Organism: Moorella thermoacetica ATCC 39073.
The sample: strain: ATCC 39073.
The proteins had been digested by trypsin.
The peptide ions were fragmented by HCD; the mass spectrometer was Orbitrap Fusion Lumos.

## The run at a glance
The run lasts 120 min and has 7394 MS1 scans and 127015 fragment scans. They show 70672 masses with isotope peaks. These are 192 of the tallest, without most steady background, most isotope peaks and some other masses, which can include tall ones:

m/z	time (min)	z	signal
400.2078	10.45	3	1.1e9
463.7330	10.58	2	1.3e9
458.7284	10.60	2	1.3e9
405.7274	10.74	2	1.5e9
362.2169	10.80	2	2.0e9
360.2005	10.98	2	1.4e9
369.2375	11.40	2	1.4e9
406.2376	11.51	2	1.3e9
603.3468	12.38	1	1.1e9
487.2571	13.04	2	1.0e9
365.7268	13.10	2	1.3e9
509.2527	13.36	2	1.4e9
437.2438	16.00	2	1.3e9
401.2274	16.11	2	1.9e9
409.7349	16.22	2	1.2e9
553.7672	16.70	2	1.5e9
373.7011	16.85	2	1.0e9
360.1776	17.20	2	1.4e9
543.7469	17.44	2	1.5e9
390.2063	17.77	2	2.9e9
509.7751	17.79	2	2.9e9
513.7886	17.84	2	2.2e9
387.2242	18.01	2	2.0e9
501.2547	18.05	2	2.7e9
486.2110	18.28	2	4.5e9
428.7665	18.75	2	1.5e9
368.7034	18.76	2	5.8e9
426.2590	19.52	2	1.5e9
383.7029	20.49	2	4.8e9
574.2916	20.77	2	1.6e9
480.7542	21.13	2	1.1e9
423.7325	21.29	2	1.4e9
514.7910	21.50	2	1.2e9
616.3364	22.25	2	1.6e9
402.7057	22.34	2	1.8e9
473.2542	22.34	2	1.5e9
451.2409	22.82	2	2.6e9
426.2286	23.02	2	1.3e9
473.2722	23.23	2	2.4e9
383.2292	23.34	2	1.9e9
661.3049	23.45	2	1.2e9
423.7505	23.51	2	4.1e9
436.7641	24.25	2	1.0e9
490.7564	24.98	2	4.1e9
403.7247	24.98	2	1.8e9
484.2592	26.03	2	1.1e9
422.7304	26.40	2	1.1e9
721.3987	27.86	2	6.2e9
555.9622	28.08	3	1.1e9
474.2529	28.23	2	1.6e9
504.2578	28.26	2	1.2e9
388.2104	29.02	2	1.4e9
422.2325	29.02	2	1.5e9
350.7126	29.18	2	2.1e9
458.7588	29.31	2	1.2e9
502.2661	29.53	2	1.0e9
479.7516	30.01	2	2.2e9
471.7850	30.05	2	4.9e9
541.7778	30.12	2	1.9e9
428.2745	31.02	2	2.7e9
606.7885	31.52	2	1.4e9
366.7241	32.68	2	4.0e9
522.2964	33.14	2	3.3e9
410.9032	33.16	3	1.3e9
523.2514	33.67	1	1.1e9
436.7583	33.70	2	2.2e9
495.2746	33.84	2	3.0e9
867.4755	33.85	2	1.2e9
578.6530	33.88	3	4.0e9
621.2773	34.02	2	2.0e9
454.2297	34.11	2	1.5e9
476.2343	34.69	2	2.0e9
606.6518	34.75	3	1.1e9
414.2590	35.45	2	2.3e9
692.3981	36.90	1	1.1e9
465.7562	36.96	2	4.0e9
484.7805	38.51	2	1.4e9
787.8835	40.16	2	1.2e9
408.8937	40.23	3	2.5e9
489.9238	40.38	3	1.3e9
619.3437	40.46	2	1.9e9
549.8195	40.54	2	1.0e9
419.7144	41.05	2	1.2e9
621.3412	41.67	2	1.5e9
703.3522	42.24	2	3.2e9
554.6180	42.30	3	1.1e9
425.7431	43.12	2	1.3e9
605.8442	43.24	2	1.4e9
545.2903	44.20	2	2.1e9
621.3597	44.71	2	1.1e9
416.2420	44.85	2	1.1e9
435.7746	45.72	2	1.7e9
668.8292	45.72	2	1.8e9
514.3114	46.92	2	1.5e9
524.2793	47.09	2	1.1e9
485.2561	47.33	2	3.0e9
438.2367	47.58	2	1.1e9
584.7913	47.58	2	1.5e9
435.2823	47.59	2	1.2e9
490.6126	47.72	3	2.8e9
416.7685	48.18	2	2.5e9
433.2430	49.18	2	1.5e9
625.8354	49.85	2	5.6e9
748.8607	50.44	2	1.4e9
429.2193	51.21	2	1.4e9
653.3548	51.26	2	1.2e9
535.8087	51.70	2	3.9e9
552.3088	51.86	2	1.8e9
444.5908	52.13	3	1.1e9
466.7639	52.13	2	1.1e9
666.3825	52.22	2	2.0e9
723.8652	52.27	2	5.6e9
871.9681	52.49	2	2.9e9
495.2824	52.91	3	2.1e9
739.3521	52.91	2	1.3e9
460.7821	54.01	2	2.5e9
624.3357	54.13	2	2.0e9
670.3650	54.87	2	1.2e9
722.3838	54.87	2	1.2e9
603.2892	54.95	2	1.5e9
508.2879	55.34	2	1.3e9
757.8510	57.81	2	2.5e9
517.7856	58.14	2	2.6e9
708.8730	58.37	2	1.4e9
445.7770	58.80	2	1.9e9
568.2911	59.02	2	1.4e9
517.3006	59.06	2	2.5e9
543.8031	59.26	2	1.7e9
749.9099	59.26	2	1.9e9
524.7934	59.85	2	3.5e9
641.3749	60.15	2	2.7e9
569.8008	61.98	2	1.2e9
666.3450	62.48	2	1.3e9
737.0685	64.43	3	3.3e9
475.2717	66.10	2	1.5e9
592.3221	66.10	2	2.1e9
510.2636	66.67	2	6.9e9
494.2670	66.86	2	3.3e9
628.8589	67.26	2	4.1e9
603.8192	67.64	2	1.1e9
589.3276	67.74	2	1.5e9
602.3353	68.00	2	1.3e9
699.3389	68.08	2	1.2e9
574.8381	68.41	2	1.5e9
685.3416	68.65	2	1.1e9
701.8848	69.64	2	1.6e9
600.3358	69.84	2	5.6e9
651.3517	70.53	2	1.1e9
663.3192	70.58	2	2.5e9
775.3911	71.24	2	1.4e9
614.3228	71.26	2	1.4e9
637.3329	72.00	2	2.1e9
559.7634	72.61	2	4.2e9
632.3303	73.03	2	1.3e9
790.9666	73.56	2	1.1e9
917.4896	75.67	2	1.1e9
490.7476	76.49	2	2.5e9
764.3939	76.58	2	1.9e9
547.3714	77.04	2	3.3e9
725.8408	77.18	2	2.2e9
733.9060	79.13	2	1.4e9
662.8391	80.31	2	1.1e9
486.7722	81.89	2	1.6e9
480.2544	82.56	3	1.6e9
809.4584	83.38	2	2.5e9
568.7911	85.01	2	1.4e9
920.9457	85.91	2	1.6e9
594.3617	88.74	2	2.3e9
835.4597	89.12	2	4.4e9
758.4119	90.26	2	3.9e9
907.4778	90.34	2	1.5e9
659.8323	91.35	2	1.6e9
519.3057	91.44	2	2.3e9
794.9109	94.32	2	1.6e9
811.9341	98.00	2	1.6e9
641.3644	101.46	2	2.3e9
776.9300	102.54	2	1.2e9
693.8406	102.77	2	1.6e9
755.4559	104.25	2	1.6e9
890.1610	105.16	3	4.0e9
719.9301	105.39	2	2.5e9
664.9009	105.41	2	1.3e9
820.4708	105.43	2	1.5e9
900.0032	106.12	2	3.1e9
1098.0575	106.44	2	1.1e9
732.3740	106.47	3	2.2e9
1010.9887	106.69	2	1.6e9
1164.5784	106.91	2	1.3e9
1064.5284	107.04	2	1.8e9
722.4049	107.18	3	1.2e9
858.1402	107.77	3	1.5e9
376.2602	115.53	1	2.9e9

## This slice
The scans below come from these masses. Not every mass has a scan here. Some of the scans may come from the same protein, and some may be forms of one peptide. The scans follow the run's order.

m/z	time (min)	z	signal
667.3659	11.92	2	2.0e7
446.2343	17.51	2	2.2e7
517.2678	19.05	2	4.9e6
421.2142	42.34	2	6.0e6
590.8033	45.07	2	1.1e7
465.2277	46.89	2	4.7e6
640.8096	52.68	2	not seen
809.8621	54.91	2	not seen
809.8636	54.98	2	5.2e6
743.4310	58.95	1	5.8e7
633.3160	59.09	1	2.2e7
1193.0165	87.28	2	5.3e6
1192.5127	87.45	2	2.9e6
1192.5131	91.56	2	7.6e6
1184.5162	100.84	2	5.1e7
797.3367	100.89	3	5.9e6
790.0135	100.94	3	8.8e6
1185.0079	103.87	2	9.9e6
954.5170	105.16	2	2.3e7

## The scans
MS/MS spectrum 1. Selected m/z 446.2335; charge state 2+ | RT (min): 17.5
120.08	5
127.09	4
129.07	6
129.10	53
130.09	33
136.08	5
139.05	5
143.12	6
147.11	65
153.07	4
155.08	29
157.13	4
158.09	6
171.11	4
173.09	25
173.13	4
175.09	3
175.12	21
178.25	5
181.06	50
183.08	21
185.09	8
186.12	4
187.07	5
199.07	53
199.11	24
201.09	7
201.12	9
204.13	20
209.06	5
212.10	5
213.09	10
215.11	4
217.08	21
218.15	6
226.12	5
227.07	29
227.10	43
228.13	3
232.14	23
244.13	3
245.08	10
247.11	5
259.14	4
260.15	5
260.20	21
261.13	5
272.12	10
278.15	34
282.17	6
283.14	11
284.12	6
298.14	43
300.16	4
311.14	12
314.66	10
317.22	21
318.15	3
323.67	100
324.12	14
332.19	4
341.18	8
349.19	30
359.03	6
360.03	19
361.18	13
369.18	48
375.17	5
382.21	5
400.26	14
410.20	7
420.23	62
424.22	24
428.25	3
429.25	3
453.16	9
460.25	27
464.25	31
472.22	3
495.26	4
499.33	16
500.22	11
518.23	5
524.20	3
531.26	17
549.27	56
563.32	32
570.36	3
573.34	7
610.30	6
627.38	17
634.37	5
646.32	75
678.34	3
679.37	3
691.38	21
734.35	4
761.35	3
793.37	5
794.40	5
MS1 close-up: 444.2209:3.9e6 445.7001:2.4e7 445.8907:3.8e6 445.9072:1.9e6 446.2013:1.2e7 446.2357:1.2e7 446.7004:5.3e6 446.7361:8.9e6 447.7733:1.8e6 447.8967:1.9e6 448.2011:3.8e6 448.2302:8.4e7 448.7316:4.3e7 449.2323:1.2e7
Call: EAGAVM[Oxidation]LGK (0.99)
Protein: Glutamyl-tRNA(Gln) amidotransferase subunit A (gatA, Q2RGY4)
Labelled peaks:
mz,ion
147.11,y1
129.10,y1-H2O
130.09,y1-NH3
563.32,y5
464.25,y4
173.09,a2
317.22,y3
691.38,y7
183.08,b2-H2O
204.13,y2
627.38,y7-CH4SO
499.33,y5-CH4SO
400.26,y4-CH4SO
311.14,b4-H2O
201.09,b2
410.20,b5-H2O
282.17,y5++
634.37,y6
186.12,y2-H2O
570.36,y6-CH4SO
Apparently also in the isolation window: EDPEAAMK (2+), giving b2 245.08, y2 278.15, y3 349.19, y4 420.23, y5 549.27, y6 646.32, y7 761.35

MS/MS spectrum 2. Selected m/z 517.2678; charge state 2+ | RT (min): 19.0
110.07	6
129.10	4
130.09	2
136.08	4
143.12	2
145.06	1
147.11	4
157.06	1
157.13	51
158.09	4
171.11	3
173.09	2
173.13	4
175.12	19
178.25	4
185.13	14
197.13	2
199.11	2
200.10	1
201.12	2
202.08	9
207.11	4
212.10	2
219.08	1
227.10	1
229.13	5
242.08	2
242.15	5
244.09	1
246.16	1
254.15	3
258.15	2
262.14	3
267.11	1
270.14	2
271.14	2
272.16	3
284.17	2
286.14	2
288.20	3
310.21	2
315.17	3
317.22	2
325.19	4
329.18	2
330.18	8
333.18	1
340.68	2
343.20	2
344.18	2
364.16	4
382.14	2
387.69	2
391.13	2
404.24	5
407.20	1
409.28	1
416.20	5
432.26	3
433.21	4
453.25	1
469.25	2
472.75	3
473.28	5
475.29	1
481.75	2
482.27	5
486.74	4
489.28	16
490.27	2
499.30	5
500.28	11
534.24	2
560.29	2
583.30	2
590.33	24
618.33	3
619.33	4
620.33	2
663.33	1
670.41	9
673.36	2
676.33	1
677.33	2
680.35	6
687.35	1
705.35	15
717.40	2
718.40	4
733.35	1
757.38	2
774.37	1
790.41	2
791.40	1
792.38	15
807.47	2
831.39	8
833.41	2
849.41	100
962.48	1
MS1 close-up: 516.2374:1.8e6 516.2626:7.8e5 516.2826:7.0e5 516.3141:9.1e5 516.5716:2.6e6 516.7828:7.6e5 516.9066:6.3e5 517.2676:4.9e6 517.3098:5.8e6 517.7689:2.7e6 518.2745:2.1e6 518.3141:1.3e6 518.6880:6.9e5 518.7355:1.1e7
Call: ALGSDTGGSIR (0.99)
Protein: Glutamyl-tRNA(Gln) amidotransferase subunit A (gatA, Q2RGY4)
Labelled peaks:
mz,ion
849.41,y9
157.13,a2
590.33,y6
175.12,y1
489.28,y5
705.35,y7
792.38,y8
185.13,b2
202.08,internal-GGS
831.39,y9-H2O
416.20,y9-H2O++
242.15,b3
158.09,y1-NH3
173.13,internal-SI-CO
288.20,y2
432.26,y4
315.17,internal-GGSI
171.11,internal-LG
344.18,y7-H2O++
387.69,y8-H2O++
143.12,internal-LG-CO
481.75,y10++
201.12,internal-SI
258.15,internal-LGS
329.18,b4
687.35,y7-H2O
774.37,y8-H2O
145.06,internal-GS

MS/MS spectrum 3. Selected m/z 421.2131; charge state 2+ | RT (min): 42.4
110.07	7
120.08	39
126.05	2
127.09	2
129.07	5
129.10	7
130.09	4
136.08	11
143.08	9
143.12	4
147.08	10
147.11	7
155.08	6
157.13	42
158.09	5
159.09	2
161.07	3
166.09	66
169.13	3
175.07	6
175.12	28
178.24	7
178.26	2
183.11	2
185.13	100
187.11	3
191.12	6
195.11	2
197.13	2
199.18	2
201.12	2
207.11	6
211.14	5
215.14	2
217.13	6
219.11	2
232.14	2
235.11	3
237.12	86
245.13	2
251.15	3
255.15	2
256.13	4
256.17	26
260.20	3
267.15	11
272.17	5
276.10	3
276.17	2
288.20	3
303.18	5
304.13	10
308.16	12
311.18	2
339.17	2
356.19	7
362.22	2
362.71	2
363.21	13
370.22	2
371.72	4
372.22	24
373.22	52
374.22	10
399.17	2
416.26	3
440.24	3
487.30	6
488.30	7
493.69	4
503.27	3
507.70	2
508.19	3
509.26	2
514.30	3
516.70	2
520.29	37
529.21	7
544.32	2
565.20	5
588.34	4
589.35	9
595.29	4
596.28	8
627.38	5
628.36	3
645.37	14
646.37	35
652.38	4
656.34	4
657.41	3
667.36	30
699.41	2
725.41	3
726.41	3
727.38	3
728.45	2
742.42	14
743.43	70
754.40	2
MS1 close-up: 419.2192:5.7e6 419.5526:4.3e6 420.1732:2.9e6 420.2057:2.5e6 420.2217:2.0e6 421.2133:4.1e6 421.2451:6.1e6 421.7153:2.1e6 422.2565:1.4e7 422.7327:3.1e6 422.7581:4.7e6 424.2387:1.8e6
Call: SSFFPTR (0.99)
Protein: Glutamyl-tRNA(Gln) amidotransferase subunit A (gatA, Q2RGY4)
Labelled peaks:
mz,ion
373.22,y3
120.08,immonium F
520.29,y4
667.36,y5
175.12,y1
147.08,a2
304.13,b3-H2O
356.19,y3-NH3
175.07,b2
158.09,y1-NH3
276.17,y2

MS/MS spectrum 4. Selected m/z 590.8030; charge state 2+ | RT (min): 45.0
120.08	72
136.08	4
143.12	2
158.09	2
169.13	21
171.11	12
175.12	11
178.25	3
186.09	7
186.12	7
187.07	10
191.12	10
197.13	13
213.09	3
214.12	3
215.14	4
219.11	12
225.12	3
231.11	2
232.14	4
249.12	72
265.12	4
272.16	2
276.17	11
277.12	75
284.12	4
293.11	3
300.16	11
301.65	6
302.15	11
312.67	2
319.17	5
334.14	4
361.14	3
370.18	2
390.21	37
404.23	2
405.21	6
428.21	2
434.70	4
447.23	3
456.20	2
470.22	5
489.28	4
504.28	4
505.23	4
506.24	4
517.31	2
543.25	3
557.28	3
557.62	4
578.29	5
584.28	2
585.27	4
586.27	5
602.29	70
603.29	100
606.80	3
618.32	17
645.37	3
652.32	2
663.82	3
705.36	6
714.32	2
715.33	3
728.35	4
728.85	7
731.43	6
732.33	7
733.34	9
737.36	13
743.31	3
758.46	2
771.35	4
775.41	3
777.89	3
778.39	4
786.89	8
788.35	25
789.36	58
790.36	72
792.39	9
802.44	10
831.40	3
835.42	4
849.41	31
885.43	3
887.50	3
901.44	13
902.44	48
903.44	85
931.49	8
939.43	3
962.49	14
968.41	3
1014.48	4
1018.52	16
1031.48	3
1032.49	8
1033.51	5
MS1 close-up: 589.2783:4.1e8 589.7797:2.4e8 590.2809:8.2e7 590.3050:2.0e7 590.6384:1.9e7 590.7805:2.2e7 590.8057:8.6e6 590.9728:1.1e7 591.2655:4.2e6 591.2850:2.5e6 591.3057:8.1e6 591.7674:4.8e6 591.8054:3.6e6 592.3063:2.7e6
Compared with scan 2, this peptide measures about 147.07 Da heavier. The peaks in common include scan 2's y1, y5, y7, y8 and y9.
Call: FALGSDTGGSIR (0.90)
Protein: Glutamyl-tRNA(Gln) amidotransferase subunit A (gatA, Q2RGY4)
Labelled peaks:
mz,ion
120.08,immonium F
849.41,y9
788.35,b9-H2O
962.49,y10
219.11,b2
175.12,y1
191.12,a2
792.39,y8
705.36,y7
489.28,y5
831.40,y9-H2O
158.09,y1-NH3

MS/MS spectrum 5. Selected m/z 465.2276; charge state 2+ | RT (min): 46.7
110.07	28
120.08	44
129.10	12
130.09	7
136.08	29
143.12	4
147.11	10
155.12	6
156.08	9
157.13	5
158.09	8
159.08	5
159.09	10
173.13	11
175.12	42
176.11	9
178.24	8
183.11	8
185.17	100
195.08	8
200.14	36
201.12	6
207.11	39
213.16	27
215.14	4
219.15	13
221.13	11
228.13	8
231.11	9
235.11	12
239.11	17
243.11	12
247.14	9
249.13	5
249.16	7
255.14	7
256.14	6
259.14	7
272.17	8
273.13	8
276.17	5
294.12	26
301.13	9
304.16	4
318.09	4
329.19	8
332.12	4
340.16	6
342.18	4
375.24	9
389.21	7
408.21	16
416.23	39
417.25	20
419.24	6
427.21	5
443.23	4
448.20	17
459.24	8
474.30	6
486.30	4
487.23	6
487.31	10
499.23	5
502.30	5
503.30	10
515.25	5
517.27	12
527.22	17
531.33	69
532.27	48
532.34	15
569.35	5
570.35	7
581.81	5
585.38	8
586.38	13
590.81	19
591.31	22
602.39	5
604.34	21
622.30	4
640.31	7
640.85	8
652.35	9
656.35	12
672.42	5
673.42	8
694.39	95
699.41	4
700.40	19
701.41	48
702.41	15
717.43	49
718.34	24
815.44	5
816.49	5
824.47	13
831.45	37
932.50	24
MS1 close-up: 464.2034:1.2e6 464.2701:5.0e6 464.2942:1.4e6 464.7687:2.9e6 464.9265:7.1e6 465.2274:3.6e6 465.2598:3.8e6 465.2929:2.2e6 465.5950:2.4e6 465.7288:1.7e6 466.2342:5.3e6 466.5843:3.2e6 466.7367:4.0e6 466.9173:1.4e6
Call: NPWDLER (0.90)
Protein: Glutamyl-tRNA(Gln) amidotransferase subunit A (gatA, Q2RGY4)
Labelled peaks:
mz,ion
532.27,y4
175.12,y1
417.25,y3
408.21,y6++
159.09,immonium W
195.08,b2-NH3
158.09,y1-NH3
515.25,y4-NH3
304.16,y2
Apparently also in the isolation window: IVFTTHYGVVTR (3+), giving b2 213.16, y2 276.17, y3 375.24, y4 474.30, y5 531.33, y6 694.39, y7 831.45, y8 932.50

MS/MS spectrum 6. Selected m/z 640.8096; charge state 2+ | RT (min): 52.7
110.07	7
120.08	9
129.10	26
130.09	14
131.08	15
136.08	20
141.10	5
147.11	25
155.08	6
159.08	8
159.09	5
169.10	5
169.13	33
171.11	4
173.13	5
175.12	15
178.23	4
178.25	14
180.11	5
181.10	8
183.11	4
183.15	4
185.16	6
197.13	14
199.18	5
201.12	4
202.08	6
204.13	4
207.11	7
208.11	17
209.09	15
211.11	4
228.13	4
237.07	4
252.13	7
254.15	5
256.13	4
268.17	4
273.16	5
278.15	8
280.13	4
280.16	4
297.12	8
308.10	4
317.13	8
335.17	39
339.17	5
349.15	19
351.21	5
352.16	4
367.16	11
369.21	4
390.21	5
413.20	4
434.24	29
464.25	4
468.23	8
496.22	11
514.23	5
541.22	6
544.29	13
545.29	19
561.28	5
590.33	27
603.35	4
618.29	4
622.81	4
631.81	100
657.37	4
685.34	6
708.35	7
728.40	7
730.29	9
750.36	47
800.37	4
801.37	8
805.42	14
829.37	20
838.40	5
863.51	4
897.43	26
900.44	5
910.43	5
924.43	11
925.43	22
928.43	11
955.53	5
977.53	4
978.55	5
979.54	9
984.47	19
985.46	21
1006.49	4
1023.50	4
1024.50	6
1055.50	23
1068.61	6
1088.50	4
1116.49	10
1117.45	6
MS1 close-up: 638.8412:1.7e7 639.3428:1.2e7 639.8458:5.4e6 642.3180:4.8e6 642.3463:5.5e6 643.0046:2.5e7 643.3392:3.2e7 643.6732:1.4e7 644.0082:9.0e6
Call: QPASFC[Carbamidomethyl]GVVGMK (0.99)
Protein: Glutamyl-tRNA(Gln) amidotransferase subunit A (gatA, Q2RGY4)
Labelled peaks:
mz,ion
631.81,p-H2O++
750.36,y7
335.17,y3
434.24,y4
590.33,y6
897.43,y8
129.10,y1-H2O
147.11,y1
1055.50,y10
985.46,b10-H2O
829.37,b8-H2O
984.47,y9
208.11,b2-H2O
209.09,b2-NH3
131.08,internal-AS-CO
130.09,y1-NH3
928.43,b9-H2O
367.16,b4-NH3
1116.49,b11-H2O
120.08,immonium F
730.29,b7-H2O
317.13,internal-C[Carbamidomethyl]GV
278.15,y2
159.08,internal-AS
514.23,b5-NH3
169.10,internal-PA
141.10,internal-PA-CO
256.13,internal-PAS
280.13,b3-NH3
308.10,internal-FC[Carbamidomethyl]

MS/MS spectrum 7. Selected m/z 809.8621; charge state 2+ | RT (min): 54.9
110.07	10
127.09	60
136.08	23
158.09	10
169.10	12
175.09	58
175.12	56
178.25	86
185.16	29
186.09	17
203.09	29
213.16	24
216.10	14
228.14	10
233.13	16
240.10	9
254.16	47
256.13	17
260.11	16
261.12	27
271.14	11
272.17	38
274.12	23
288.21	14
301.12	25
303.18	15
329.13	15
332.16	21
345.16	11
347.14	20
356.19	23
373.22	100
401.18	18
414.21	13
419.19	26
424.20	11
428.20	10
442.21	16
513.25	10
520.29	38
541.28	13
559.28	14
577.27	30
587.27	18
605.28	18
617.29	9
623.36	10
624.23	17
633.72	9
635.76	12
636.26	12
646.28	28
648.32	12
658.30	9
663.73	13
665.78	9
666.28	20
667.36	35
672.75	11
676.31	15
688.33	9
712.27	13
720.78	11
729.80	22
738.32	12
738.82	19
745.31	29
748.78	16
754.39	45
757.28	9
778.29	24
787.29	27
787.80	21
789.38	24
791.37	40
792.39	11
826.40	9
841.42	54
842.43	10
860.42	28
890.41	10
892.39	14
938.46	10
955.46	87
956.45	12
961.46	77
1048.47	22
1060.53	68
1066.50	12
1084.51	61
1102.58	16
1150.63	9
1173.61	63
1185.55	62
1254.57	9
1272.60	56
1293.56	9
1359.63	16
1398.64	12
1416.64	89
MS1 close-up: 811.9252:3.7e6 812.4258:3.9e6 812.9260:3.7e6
Against scan 3, this peptide measures about 777.30 Da heavier. Recurring here: scan 3's y1, y3, y4 and y5.
Call: AMGSSTENSSFFPTR (0.99)
Protein: Glutamyl-tRNA(Gln) amidotransferase subunit A (gatA, Q2RGY4)
Labelled peaks:
mz,ion
373.22,y3
1416.64,y13
955.46,y8
1185.55,y10
1084.51,y9
175.09,a2
175.12,y1
1272.60,y11
841.42,y7
754.39,y6
520.29,y4
667.36,y5
203.09,b2
778.29,b8
356.19,y3-NH3
347.14,b4
260.11,b3
1359.63,y12
329.13,b4-H2O
1066.50,y9-H2O
1398.64,y13-H2O
158.09,y1-NH3
1254.57,y11-H2O

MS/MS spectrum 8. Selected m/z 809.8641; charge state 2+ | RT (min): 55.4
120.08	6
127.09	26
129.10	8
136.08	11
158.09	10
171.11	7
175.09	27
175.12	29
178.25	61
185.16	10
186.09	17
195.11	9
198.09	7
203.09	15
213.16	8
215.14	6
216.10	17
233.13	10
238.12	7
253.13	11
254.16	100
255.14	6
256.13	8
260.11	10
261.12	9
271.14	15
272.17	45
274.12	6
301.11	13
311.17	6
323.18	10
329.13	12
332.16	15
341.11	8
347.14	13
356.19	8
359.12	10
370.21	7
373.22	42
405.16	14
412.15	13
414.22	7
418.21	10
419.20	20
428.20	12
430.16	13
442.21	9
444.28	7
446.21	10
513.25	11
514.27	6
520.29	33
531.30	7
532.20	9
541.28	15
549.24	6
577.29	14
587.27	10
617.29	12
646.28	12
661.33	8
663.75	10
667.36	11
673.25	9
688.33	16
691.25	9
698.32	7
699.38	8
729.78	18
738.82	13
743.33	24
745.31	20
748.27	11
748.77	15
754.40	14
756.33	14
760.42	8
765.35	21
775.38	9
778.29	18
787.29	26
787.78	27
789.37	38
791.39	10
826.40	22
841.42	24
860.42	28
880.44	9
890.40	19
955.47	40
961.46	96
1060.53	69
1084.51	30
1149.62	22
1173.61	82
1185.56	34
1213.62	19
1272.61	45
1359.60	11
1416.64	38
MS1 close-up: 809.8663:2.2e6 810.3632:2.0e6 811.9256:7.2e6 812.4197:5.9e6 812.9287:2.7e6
The same precursor as scan 7 and at about the same time. Shared peaks include scan 7's y6, y7, y8, y9, y10, y11, y12 and y13.
Call: AMGSSTENSSFFPTR (0.99)
Protein: Glutamyl-tRNA(Gln) amidotransferase subunit A (gatA, Q2RGY4)
Labelled peaks:
mz,ion
1272.61,y11
373.22,y3
955.47,y8
1416.64,y13
1185.56,y10
520.29,y4
1084.51,y9
175.12,y1
175.09,a2
841.42,y7
765.35,y14-H2O++
203.09,b2
754.40,y6
347.14,b4
329.13,b4-H2O
667.36,y5
1359.60,y12
260.11,b3
158.09,y1-NH3
356.19,y3-NH3
120.08,immonium F

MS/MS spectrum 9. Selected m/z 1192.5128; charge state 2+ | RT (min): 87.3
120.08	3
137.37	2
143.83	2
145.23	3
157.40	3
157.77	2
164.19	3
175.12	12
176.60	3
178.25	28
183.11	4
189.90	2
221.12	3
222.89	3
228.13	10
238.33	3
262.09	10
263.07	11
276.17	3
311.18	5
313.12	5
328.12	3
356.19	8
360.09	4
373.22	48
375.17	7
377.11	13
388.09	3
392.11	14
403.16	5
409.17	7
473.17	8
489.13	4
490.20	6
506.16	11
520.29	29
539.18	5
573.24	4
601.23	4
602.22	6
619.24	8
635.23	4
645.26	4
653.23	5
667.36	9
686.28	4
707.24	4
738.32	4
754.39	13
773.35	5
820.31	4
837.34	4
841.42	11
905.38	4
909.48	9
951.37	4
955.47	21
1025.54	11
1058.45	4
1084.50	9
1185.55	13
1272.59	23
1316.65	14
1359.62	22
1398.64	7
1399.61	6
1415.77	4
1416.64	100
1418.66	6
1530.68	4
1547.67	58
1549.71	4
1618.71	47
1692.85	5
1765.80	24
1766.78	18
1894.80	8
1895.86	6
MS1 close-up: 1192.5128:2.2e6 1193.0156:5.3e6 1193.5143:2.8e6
Relative to scan 8, the neutral mass is about 765.30 Da heavier. Shared peaks include that scan's y6, y7, y8, y9, y10, y11, y12 and y13.
Call: LNM[Oxidation]DEFAMGSSTENSSFFPTR (0.99)
Protein: Glutamyl-tRNA(Gln) amidotransferase subunit A (gatA, Q2RGY4)
Labelled peaks:
mz,ion
1416.64,y13
1547.67,y14
373.22,y3
1618.71,y15
520.29,y4
1765.80,y16
1272.59,y11
1359.62,y12
955.47,y8
754.39,y6
377.11,internal-NM[Oxidation]D
1185.55,y10
175.12,y1
841.42,y7
506.16,internal-NM[Oxidation]DE
263.07,internal-M[Oxidation]D
228.13,b2
262.09,internal-NM[Oxidation]
667.36,y5
1084.50,y9
1894.80,y17
356.19,y3-NH3
473.17,b4-NH3
619.24,b5
375.17,b3
1398.64,y13-H2O
490.20,b4
1399.61,y13-NH3
602.22,b5-NH3
773.35,b7-CH4SO
539.18,internal-M[Oxidation]DEF
837.34,b7
1530.68,y14-NH3
601.23,b5-H2O
820.31,b7-NH3
951.37,b8-NH3
120.08,immonium F
276.17,y2

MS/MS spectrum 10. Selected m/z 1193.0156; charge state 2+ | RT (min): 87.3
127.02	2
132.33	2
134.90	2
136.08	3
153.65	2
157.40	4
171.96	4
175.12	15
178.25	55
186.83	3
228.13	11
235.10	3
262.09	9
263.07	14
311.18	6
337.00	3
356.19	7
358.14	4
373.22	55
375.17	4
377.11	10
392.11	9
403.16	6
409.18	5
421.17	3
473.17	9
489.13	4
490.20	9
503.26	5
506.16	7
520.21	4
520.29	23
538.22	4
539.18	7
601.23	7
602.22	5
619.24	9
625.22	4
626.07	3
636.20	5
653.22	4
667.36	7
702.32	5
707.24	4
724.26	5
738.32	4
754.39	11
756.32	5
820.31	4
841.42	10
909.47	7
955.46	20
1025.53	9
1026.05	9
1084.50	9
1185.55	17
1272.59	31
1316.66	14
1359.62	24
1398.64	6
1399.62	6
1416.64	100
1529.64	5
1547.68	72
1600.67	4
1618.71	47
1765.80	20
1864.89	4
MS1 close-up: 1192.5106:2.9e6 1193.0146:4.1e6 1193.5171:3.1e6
Call: LNM[Oxidation]DEFAMGSSTENSSFFPTR as its M+1 isotope (0.99)
Protein: Glutamyl-tRNA(Gln) amidotransferase subunit A (gatA, Q2RGY4)
Labelled peaks:
mz,ion
1416.64,y13
1547.68,y14
373.22,y3
1618.71,y15
1272.59,y11
1359.62,y12
520.29,y4
1765.80,y16
955.46,y8
1185.55,y10
175.12,y1
263.07,internal-M[Oxidation]D
754.39,y6
228.13,b2
377.11,internal-NM[Oxidation]D
841.42,y7
1084.50,y9
392.11,internal-M[Oxidation]DE
473.17,b4-NH3
262.09,internal-NM[Oxidation]
490.20,b4
619.24,b5
356.19,y3-NH3
667.36,y5
601.23,b5-H2O
506.16,internal-NM[Oxidation]DE
539.18,internal-M[Oxidation]DEF
1399.62,y13-NH3
1398.64,y13-H2O
503.26,y4-NH3
602.22,b5-NH3
820.31,b7-NH3
375.17,b3
358.14,b3-NH3

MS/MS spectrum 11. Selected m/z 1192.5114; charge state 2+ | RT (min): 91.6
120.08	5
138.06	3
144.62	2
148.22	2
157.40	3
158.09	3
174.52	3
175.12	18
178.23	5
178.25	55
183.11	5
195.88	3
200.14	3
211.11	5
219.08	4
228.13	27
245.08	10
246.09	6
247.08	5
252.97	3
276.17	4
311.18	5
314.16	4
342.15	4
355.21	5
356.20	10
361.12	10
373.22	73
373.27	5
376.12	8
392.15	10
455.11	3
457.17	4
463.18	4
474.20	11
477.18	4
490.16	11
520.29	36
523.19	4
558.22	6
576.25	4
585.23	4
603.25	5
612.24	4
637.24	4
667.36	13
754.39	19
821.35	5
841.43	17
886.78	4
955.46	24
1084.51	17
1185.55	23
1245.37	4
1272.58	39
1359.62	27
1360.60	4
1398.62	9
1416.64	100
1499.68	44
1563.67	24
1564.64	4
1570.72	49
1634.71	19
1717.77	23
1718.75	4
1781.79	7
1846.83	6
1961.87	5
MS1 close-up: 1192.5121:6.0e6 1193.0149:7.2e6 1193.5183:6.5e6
The same precursor as scan 9, but 4 min later. A modification may sit on another residue here, which would move the fragments between the two sites. The peaks in common include that scan's y6, y7, y8, y9, y10, y11, y12 and y13.
Call: LNMDEFAM[Oxidation]GSSTENSSFFPTR (0.99)
Protein: Glutamyl-tRNA(Gln) amidotransferase subunit A (gatA, Q2RGY4)
Labelled peaks:
mz,ion
1416.64,y13
373.22,y3
1570.72,y15-CH4SO
1499.68,y14-CH4SO
1272.58,y11
520.29,y4
1359.62,y12
228.13,b2
1563.67,y14
955.46,y8
1185.55,y10
1717.77,y16-CH4SO
754.39,y6
1634.71,y15
175.12,y1
1084.51,y9
841.43,y7
667.36,y5
474.20,b4
490.16,internal-NMDE
356.20,y3-NH3
245.08,internal-DE
392.15,internal-DEF
361.12,internal-NMD
1398.62,y13-H2O
376.12,internal-MDE
1781.79,y16
246.09,internal-NM
1846.83,y17-CH4SO
211.11,b2-NH3
821.35,b7
247.08,internal-MD
603.25,b5
120.08,immonium F
355.21,y3-H2O
342.15,b3-NH3
463.18,internal-DEFA
585.23,b5-H2O
276.17,y2
523.19,internal-MDEF
457.17,b4-NH3
219.08,internal-AM[Oxidation]
200.14,a2
158.09,y1-NH3

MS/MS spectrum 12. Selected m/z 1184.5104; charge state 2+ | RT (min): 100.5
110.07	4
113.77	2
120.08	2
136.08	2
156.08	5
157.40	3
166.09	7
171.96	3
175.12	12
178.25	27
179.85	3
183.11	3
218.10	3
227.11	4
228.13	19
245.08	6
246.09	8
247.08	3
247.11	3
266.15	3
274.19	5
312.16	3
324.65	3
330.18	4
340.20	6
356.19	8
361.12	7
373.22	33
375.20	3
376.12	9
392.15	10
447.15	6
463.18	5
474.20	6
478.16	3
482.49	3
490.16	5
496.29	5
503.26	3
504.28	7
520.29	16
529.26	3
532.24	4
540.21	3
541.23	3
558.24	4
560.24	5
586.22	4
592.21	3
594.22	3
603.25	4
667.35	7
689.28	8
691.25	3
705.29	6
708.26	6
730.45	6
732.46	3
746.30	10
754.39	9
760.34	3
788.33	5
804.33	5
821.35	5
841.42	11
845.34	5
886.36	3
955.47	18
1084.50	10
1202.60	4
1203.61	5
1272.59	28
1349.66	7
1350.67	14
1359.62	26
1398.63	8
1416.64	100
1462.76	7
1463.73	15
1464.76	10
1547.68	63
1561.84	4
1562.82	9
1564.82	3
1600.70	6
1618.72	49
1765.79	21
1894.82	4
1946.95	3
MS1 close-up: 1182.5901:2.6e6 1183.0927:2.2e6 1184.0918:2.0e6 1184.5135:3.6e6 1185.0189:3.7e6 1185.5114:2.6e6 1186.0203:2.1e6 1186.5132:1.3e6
Compared with scan 11, this peptide measures about 16.00 Da lighter. The peaks in common include that scan's y5, y6, y7, y8, y9, y11, y12 and y13. Moved by the same mass: scan 11's y14 to 1547.68, y15 to 1618.72, y16 to 1765.79.
Call: LNMDEFAMGSSTENSSFFPTR (0.99)
Protein: Glutamyl-tRNA(Gln) amidotransferase subunit A (gatA, Q2RGY4)
Labelled peaks:
mz,ion
1416.64,y13
1547.68,y14
1618.72,y15
373.22,y3
1272.59,y11
1359.62,y12
1765.79,y16
228.13,b2
955.47,y8
520.29,y4
175.12,y1
841.42,y7
392.15,internal-DEF
1084.50,y9
754.39,y6
376.12,internal-MDE
356.19,y3-NH3
246.09,internal-NM
1398.63,y13-H2O
667.35,y5
361.12,internal-NMD
474.20,b4
245.08,internal-DE
1600.70,y15-H2O
821.35,b7
490.16,internal-NMDE
463.18,internal-DEFA
1894.82,y17
603.25,b5
586.22,b5-NH3
247.08,internal-MD
218.10,internal-NM-CO
120.08,immonium F

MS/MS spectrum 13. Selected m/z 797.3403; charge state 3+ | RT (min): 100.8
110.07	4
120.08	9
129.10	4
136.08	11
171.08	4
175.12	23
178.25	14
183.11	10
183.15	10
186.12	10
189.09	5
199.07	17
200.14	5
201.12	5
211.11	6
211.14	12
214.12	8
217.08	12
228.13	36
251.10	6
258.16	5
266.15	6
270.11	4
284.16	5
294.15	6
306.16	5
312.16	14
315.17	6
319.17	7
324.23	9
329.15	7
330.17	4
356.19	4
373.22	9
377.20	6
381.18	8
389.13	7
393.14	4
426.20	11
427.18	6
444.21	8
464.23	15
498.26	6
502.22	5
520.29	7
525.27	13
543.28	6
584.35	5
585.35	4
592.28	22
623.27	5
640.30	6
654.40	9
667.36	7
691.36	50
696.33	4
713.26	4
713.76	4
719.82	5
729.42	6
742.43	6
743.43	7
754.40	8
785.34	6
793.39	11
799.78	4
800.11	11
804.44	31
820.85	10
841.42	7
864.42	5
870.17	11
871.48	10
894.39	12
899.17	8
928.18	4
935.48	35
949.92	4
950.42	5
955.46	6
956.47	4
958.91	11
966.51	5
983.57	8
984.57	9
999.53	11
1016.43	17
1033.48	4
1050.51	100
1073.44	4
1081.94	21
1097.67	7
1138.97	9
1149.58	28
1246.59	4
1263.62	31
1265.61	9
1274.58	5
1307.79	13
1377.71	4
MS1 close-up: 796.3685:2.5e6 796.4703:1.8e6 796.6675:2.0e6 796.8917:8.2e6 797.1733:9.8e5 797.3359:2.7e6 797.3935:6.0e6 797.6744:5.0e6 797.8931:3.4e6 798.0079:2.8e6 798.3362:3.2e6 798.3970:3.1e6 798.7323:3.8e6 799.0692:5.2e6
Relative to scan 12, the neutral mass is about 21.99 Da heavier. Recurring here: scan 12's b2, y1, y3, y4, y5, y6, y7 and y8.
Call: LNMDEFAMGSSTENSSFFPTR, carrying a sodium ion in place of a proton (+21.982 Da) at an undetermined site (0.90)
Protein: Glutamyl-tRNA(Gln) amidotransferase subunit A (gatA, Q2RGY4)
Labelled peaks:
mz,ion
228.13,b2
175.12,y1
1081.94,y19++
1016.43,y18++
894.39,y16++
958.91,y17++
820.85,y15++
373.22,y3
1138.97,y20++
120.08,immonium F
754.40,y6
841.42,y7
520.29,y4
667.36,y5
785.34,y14++
211.11,b2-NH3
955.46,y8
200.14,a2
719.82,y13++
258.16,y2-H2O
356.19,y3-NH3
1073.44,y19-NH3++

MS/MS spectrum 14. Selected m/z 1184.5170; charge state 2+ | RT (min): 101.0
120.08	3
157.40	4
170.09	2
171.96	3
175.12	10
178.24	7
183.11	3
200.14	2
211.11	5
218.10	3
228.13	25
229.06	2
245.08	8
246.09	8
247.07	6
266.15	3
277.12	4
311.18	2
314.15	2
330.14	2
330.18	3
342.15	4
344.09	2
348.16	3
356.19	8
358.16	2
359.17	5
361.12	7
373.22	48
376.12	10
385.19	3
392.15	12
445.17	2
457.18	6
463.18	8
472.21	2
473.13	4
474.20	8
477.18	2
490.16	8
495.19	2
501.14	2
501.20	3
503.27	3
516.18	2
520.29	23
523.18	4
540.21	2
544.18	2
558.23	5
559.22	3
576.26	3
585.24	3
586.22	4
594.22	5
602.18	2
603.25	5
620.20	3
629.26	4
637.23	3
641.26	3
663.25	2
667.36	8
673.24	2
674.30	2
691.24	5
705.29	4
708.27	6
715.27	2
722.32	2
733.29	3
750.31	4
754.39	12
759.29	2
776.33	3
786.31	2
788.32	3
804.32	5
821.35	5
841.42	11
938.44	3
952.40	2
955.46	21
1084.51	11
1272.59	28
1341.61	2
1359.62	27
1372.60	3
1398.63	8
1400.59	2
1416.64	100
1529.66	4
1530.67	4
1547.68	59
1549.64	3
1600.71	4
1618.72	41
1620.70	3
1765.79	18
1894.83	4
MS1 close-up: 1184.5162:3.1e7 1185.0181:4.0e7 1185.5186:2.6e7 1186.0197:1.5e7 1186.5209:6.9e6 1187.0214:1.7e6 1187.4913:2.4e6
The same precursor as scan 12. Recurring here: scan 12's y9, y11, y12, y13, y14, y15, y16 and y17.
Call: LNMDEFAMGSSTENSSFFPTR (0.99)
Protein: Glutamyl-tRNA(Gln) amidotransferase subunit A (gatA, Q2RGY4)
Labelled peaks:
mz,ion
1416.64,y13
1547.68,y14
373.22,y3
1618.72,y15
1272.59,y11
1359.62,y12
228.13,b2
520.29,y4
955.46,y8
1765.79,y16
754.39,y6
392.15,internal-DEF
841.42,y7
1084.51,y9
175.12,y1
376.12,internal-MDE
356.19,y3-NH3
246.09,internal-NM
667.36,y5
245.08,internal-DE
1398.63,y13-H2O
490.16,internal-NMDE
463.18,internal-DEFA
474.20,b4
361.12,internal-NMD
457.18,b4-NH3
247.07,internal-MD
821.35,b7
603.25,b5
804.32,b7-NH3
359.17,b3
211.11,b2-NH3
1530.67,y14-NH3
750.31,b6
342.15,b3-NH3
1894.83,y17
1529.66,y14-H2O
586.22,b5-NH3
1600.71,y15-H2O
523.18,internal-MDEF
277.12,internal-EF
348.16,internal-EFA
218.10,internal-NM-CO
503.27,y4-NH3
120.08,immonium F
585.24,b5-H2O
733.29,b6-NH3
938.44,y8-NH3
200.14,a2
1341.61,y12-H2O
952.40,b8
722.32,a6

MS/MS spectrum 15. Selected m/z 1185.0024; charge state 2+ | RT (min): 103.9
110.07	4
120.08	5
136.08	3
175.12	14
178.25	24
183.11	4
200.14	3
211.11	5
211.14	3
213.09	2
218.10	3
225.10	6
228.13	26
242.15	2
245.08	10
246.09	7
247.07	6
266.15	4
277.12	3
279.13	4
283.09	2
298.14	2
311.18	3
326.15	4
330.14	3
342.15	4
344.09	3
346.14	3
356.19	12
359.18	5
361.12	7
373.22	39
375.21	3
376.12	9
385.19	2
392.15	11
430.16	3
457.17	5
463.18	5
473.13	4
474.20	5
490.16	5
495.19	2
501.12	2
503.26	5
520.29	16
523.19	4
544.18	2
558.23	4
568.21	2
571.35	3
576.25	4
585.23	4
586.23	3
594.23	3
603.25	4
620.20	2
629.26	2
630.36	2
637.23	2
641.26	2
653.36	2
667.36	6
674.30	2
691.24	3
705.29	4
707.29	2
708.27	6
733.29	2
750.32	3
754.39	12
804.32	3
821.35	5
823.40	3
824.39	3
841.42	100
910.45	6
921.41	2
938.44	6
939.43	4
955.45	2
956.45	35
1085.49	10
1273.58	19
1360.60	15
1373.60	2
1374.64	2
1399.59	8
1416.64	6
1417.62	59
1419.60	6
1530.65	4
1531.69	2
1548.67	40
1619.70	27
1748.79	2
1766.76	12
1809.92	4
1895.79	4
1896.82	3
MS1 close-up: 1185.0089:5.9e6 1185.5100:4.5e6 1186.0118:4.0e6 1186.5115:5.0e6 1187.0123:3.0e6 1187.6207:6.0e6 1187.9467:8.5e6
Compared with scan 14, this peptide measures about 0.97 Da heavier. Shared peaks include that scan's b6, b7, y1, y3, y4, y5, y6 and y7. Shifted by that mass: scan 14's y8 to 956.45, y9 to 1085.49, y11 to 1273.58, y12 to 1360.60, y13 to 1417.62.
Call: LNMDEFAMGSSTEN[Deamidated]SSFFPTR (0.99)
Protein: Glutamyl-tRNA(Gln) amidotransferase subunit A (gatA, Q2RGY4)
Labelled peaks:
mz,ion
841.42,y7
1417.62,y13
1548.67,y14
373.22,y3
956.45,y8
1619.70,y15
228.13,b2
1273.58,y11
520.29,y4
1360.60,y12
175.12,y1
754.39,y6
1766.76,y16
356.19,y3-NH3
392.15,internal-DEF
1085.49,y9
245.08,internal-DE
376.12,internal-MDE
361.12,internal-NMD
246.09,internal-NM
667.36,y5
247.07,internal-MD
938.44,y8-H2O
359.18,b3
463.18,internal-DEFA
457.17,b4-NH3
120.08,immonium F
211.11,b2-NH3
490.16,internal-NMDE
821.35,b7
503.26,y4-NH3
474.20,b4
939.43,y8-NH3
585.23,b5-H2O
523.19,internal-MDEF
603.25,b5
1530.65,y14-H2O
342.15,b3-NH3
750.32,b6
200.14,a2
804.32,b7-NH3
277.12,internal-EF
218.10,internal-NM-CO
823.40,y7-H2O
824.39,y7-NH3
733.29,b6-NH3

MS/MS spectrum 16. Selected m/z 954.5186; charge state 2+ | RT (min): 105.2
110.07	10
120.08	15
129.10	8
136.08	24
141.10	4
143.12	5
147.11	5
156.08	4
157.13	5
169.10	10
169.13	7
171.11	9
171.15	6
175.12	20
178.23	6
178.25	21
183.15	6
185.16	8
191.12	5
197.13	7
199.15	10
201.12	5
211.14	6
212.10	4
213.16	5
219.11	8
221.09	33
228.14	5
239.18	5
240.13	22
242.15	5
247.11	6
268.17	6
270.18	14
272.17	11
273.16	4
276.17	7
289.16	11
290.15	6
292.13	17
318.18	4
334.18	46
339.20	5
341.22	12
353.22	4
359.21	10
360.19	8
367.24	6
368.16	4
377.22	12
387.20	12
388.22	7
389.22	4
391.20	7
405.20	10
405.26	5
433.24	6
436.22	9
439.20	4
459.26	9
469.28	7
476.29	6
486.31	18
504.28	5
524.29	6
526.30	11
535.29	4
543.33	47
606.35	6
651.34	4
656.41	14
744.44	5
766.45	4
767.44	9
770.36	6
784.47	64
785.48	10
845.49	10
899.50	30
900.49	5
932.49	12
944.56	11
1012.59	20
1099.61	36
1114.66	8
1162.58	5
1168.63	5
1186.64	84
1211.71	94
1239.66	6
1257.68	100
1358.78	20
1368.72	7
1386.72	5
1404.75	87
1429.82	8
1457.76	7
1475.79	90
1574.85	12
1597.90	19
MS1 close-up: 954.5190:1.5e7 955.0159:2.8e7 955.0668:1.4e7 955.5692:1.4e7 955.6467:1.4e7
Call: YGLVAFASSLDQIGPITR (0.99)
Protein: Glutamyl-tRNA(Gln) amidotransferase subunit A (gatA, Q2RGY4)
Labelled peaks:
mz,ion
1257.68,y12
1475.79,y14
1404.75,y13
1186.64,y11
784.47,y7
543.33,y5
334.18,b3
1099.61,y10
221.09,b2
899.50,y8
136.08,immonium Y
175.12,y1
1012.59,y9
486.31,y4
120.08,immonium F
270.18,internal-GLV
656.41,y6
1574.85,y15
341.22,internal-GLVA
526.30,y5-NH3
171.11,internal-GL
767.44,y7-NH3
219.11,internal-AF
185.16,internal-LV-CO
276.17,y2
469.28,y4-NH3
1457.76,y14-H2O
1239.66,y12-H2O
476.29,a5
290.15,internal-AFA
268.17,internal-IGP
183.15,internal-PI-CO
433.24,b4
211.14,internal-PI
242.15,internal-QI
143.12,internal-GL-CO
201.12,internal-SL
504.28,b5
191.12,internal-AF-CO
213.16,internal-LV
1168.63,y11-H2O
766.45,y7-H2O
318.18,internal-VAF
389.22,internal-VAFA
Apparently also in the isolation window: VVLPAAFPGLVTGGIITAGR (2+), giving b2 199.15, y8 744.44, y10 944.56, y12 1114.66, y13 1211.71, y14 1358.78, y15 1429.82, y17 1597.90

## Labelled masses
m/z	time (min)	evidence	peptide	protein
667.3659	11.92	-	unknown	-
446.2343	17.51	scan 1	EAGAVM[Oxidation]LGK	gatA
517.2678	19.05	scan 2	ALGSDTGGSIR	gatA
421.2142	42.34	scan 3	SSFFPTR	gatA
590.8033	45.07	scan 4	FALGSDTGGSIR	gatA
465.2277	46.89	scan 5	NPWDLER	gatA
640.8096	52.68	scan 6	QPASFC[Carbamidomethyl]GVVGMK	gatA
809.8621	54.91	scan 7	AMGSSTENSSFFPTR	gatA
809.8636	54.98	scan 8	AMGSSTENSSFFPTR	gatA
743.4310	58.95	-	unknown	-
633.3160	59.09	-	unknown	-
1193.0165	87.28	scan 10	LNM[Oxidation]DEFAMGSSTENSSFFPTR as its M+1 isotope	gatA
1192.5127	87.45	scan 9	LNM[Oxidation]DEFAMGSSTENSSFFPTR	gatA
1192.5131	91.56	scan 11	LNMDEFAM[Oxidation]GSSTENSSFFPTR	gatA
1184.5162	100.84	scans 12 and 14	LNMDEFAMGSSTENSSFFPTR	gatA
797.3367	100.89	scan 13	LNMDEFAMGSSTENSSFFPTR with a sodium ion in place of a proton (+21.982 Da) (unlocalised)	gatA
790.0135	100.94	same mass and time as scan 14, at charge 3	LNMDEFAMGSSTENSSFFPTR	gatA
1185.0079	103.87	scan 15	LNMDEFAMGSSTEN[Deamidated]SSFFPTR	gatA
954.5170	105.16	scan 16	YGLVAFASSLDQIGPITR	gatA

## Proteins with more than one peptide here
- Scans 1, 2, 3, 4, 5, 6, 7, 8, 9, 10, 11, 12, 13, 14, 15 and 16: 9 peptides of Glutamyl-tRNA(Gln) amidotransferase subunit A (gatA, Q2RGY4). These scans cover residues 113-149, 169-192 and 201-218 of its 487 residues.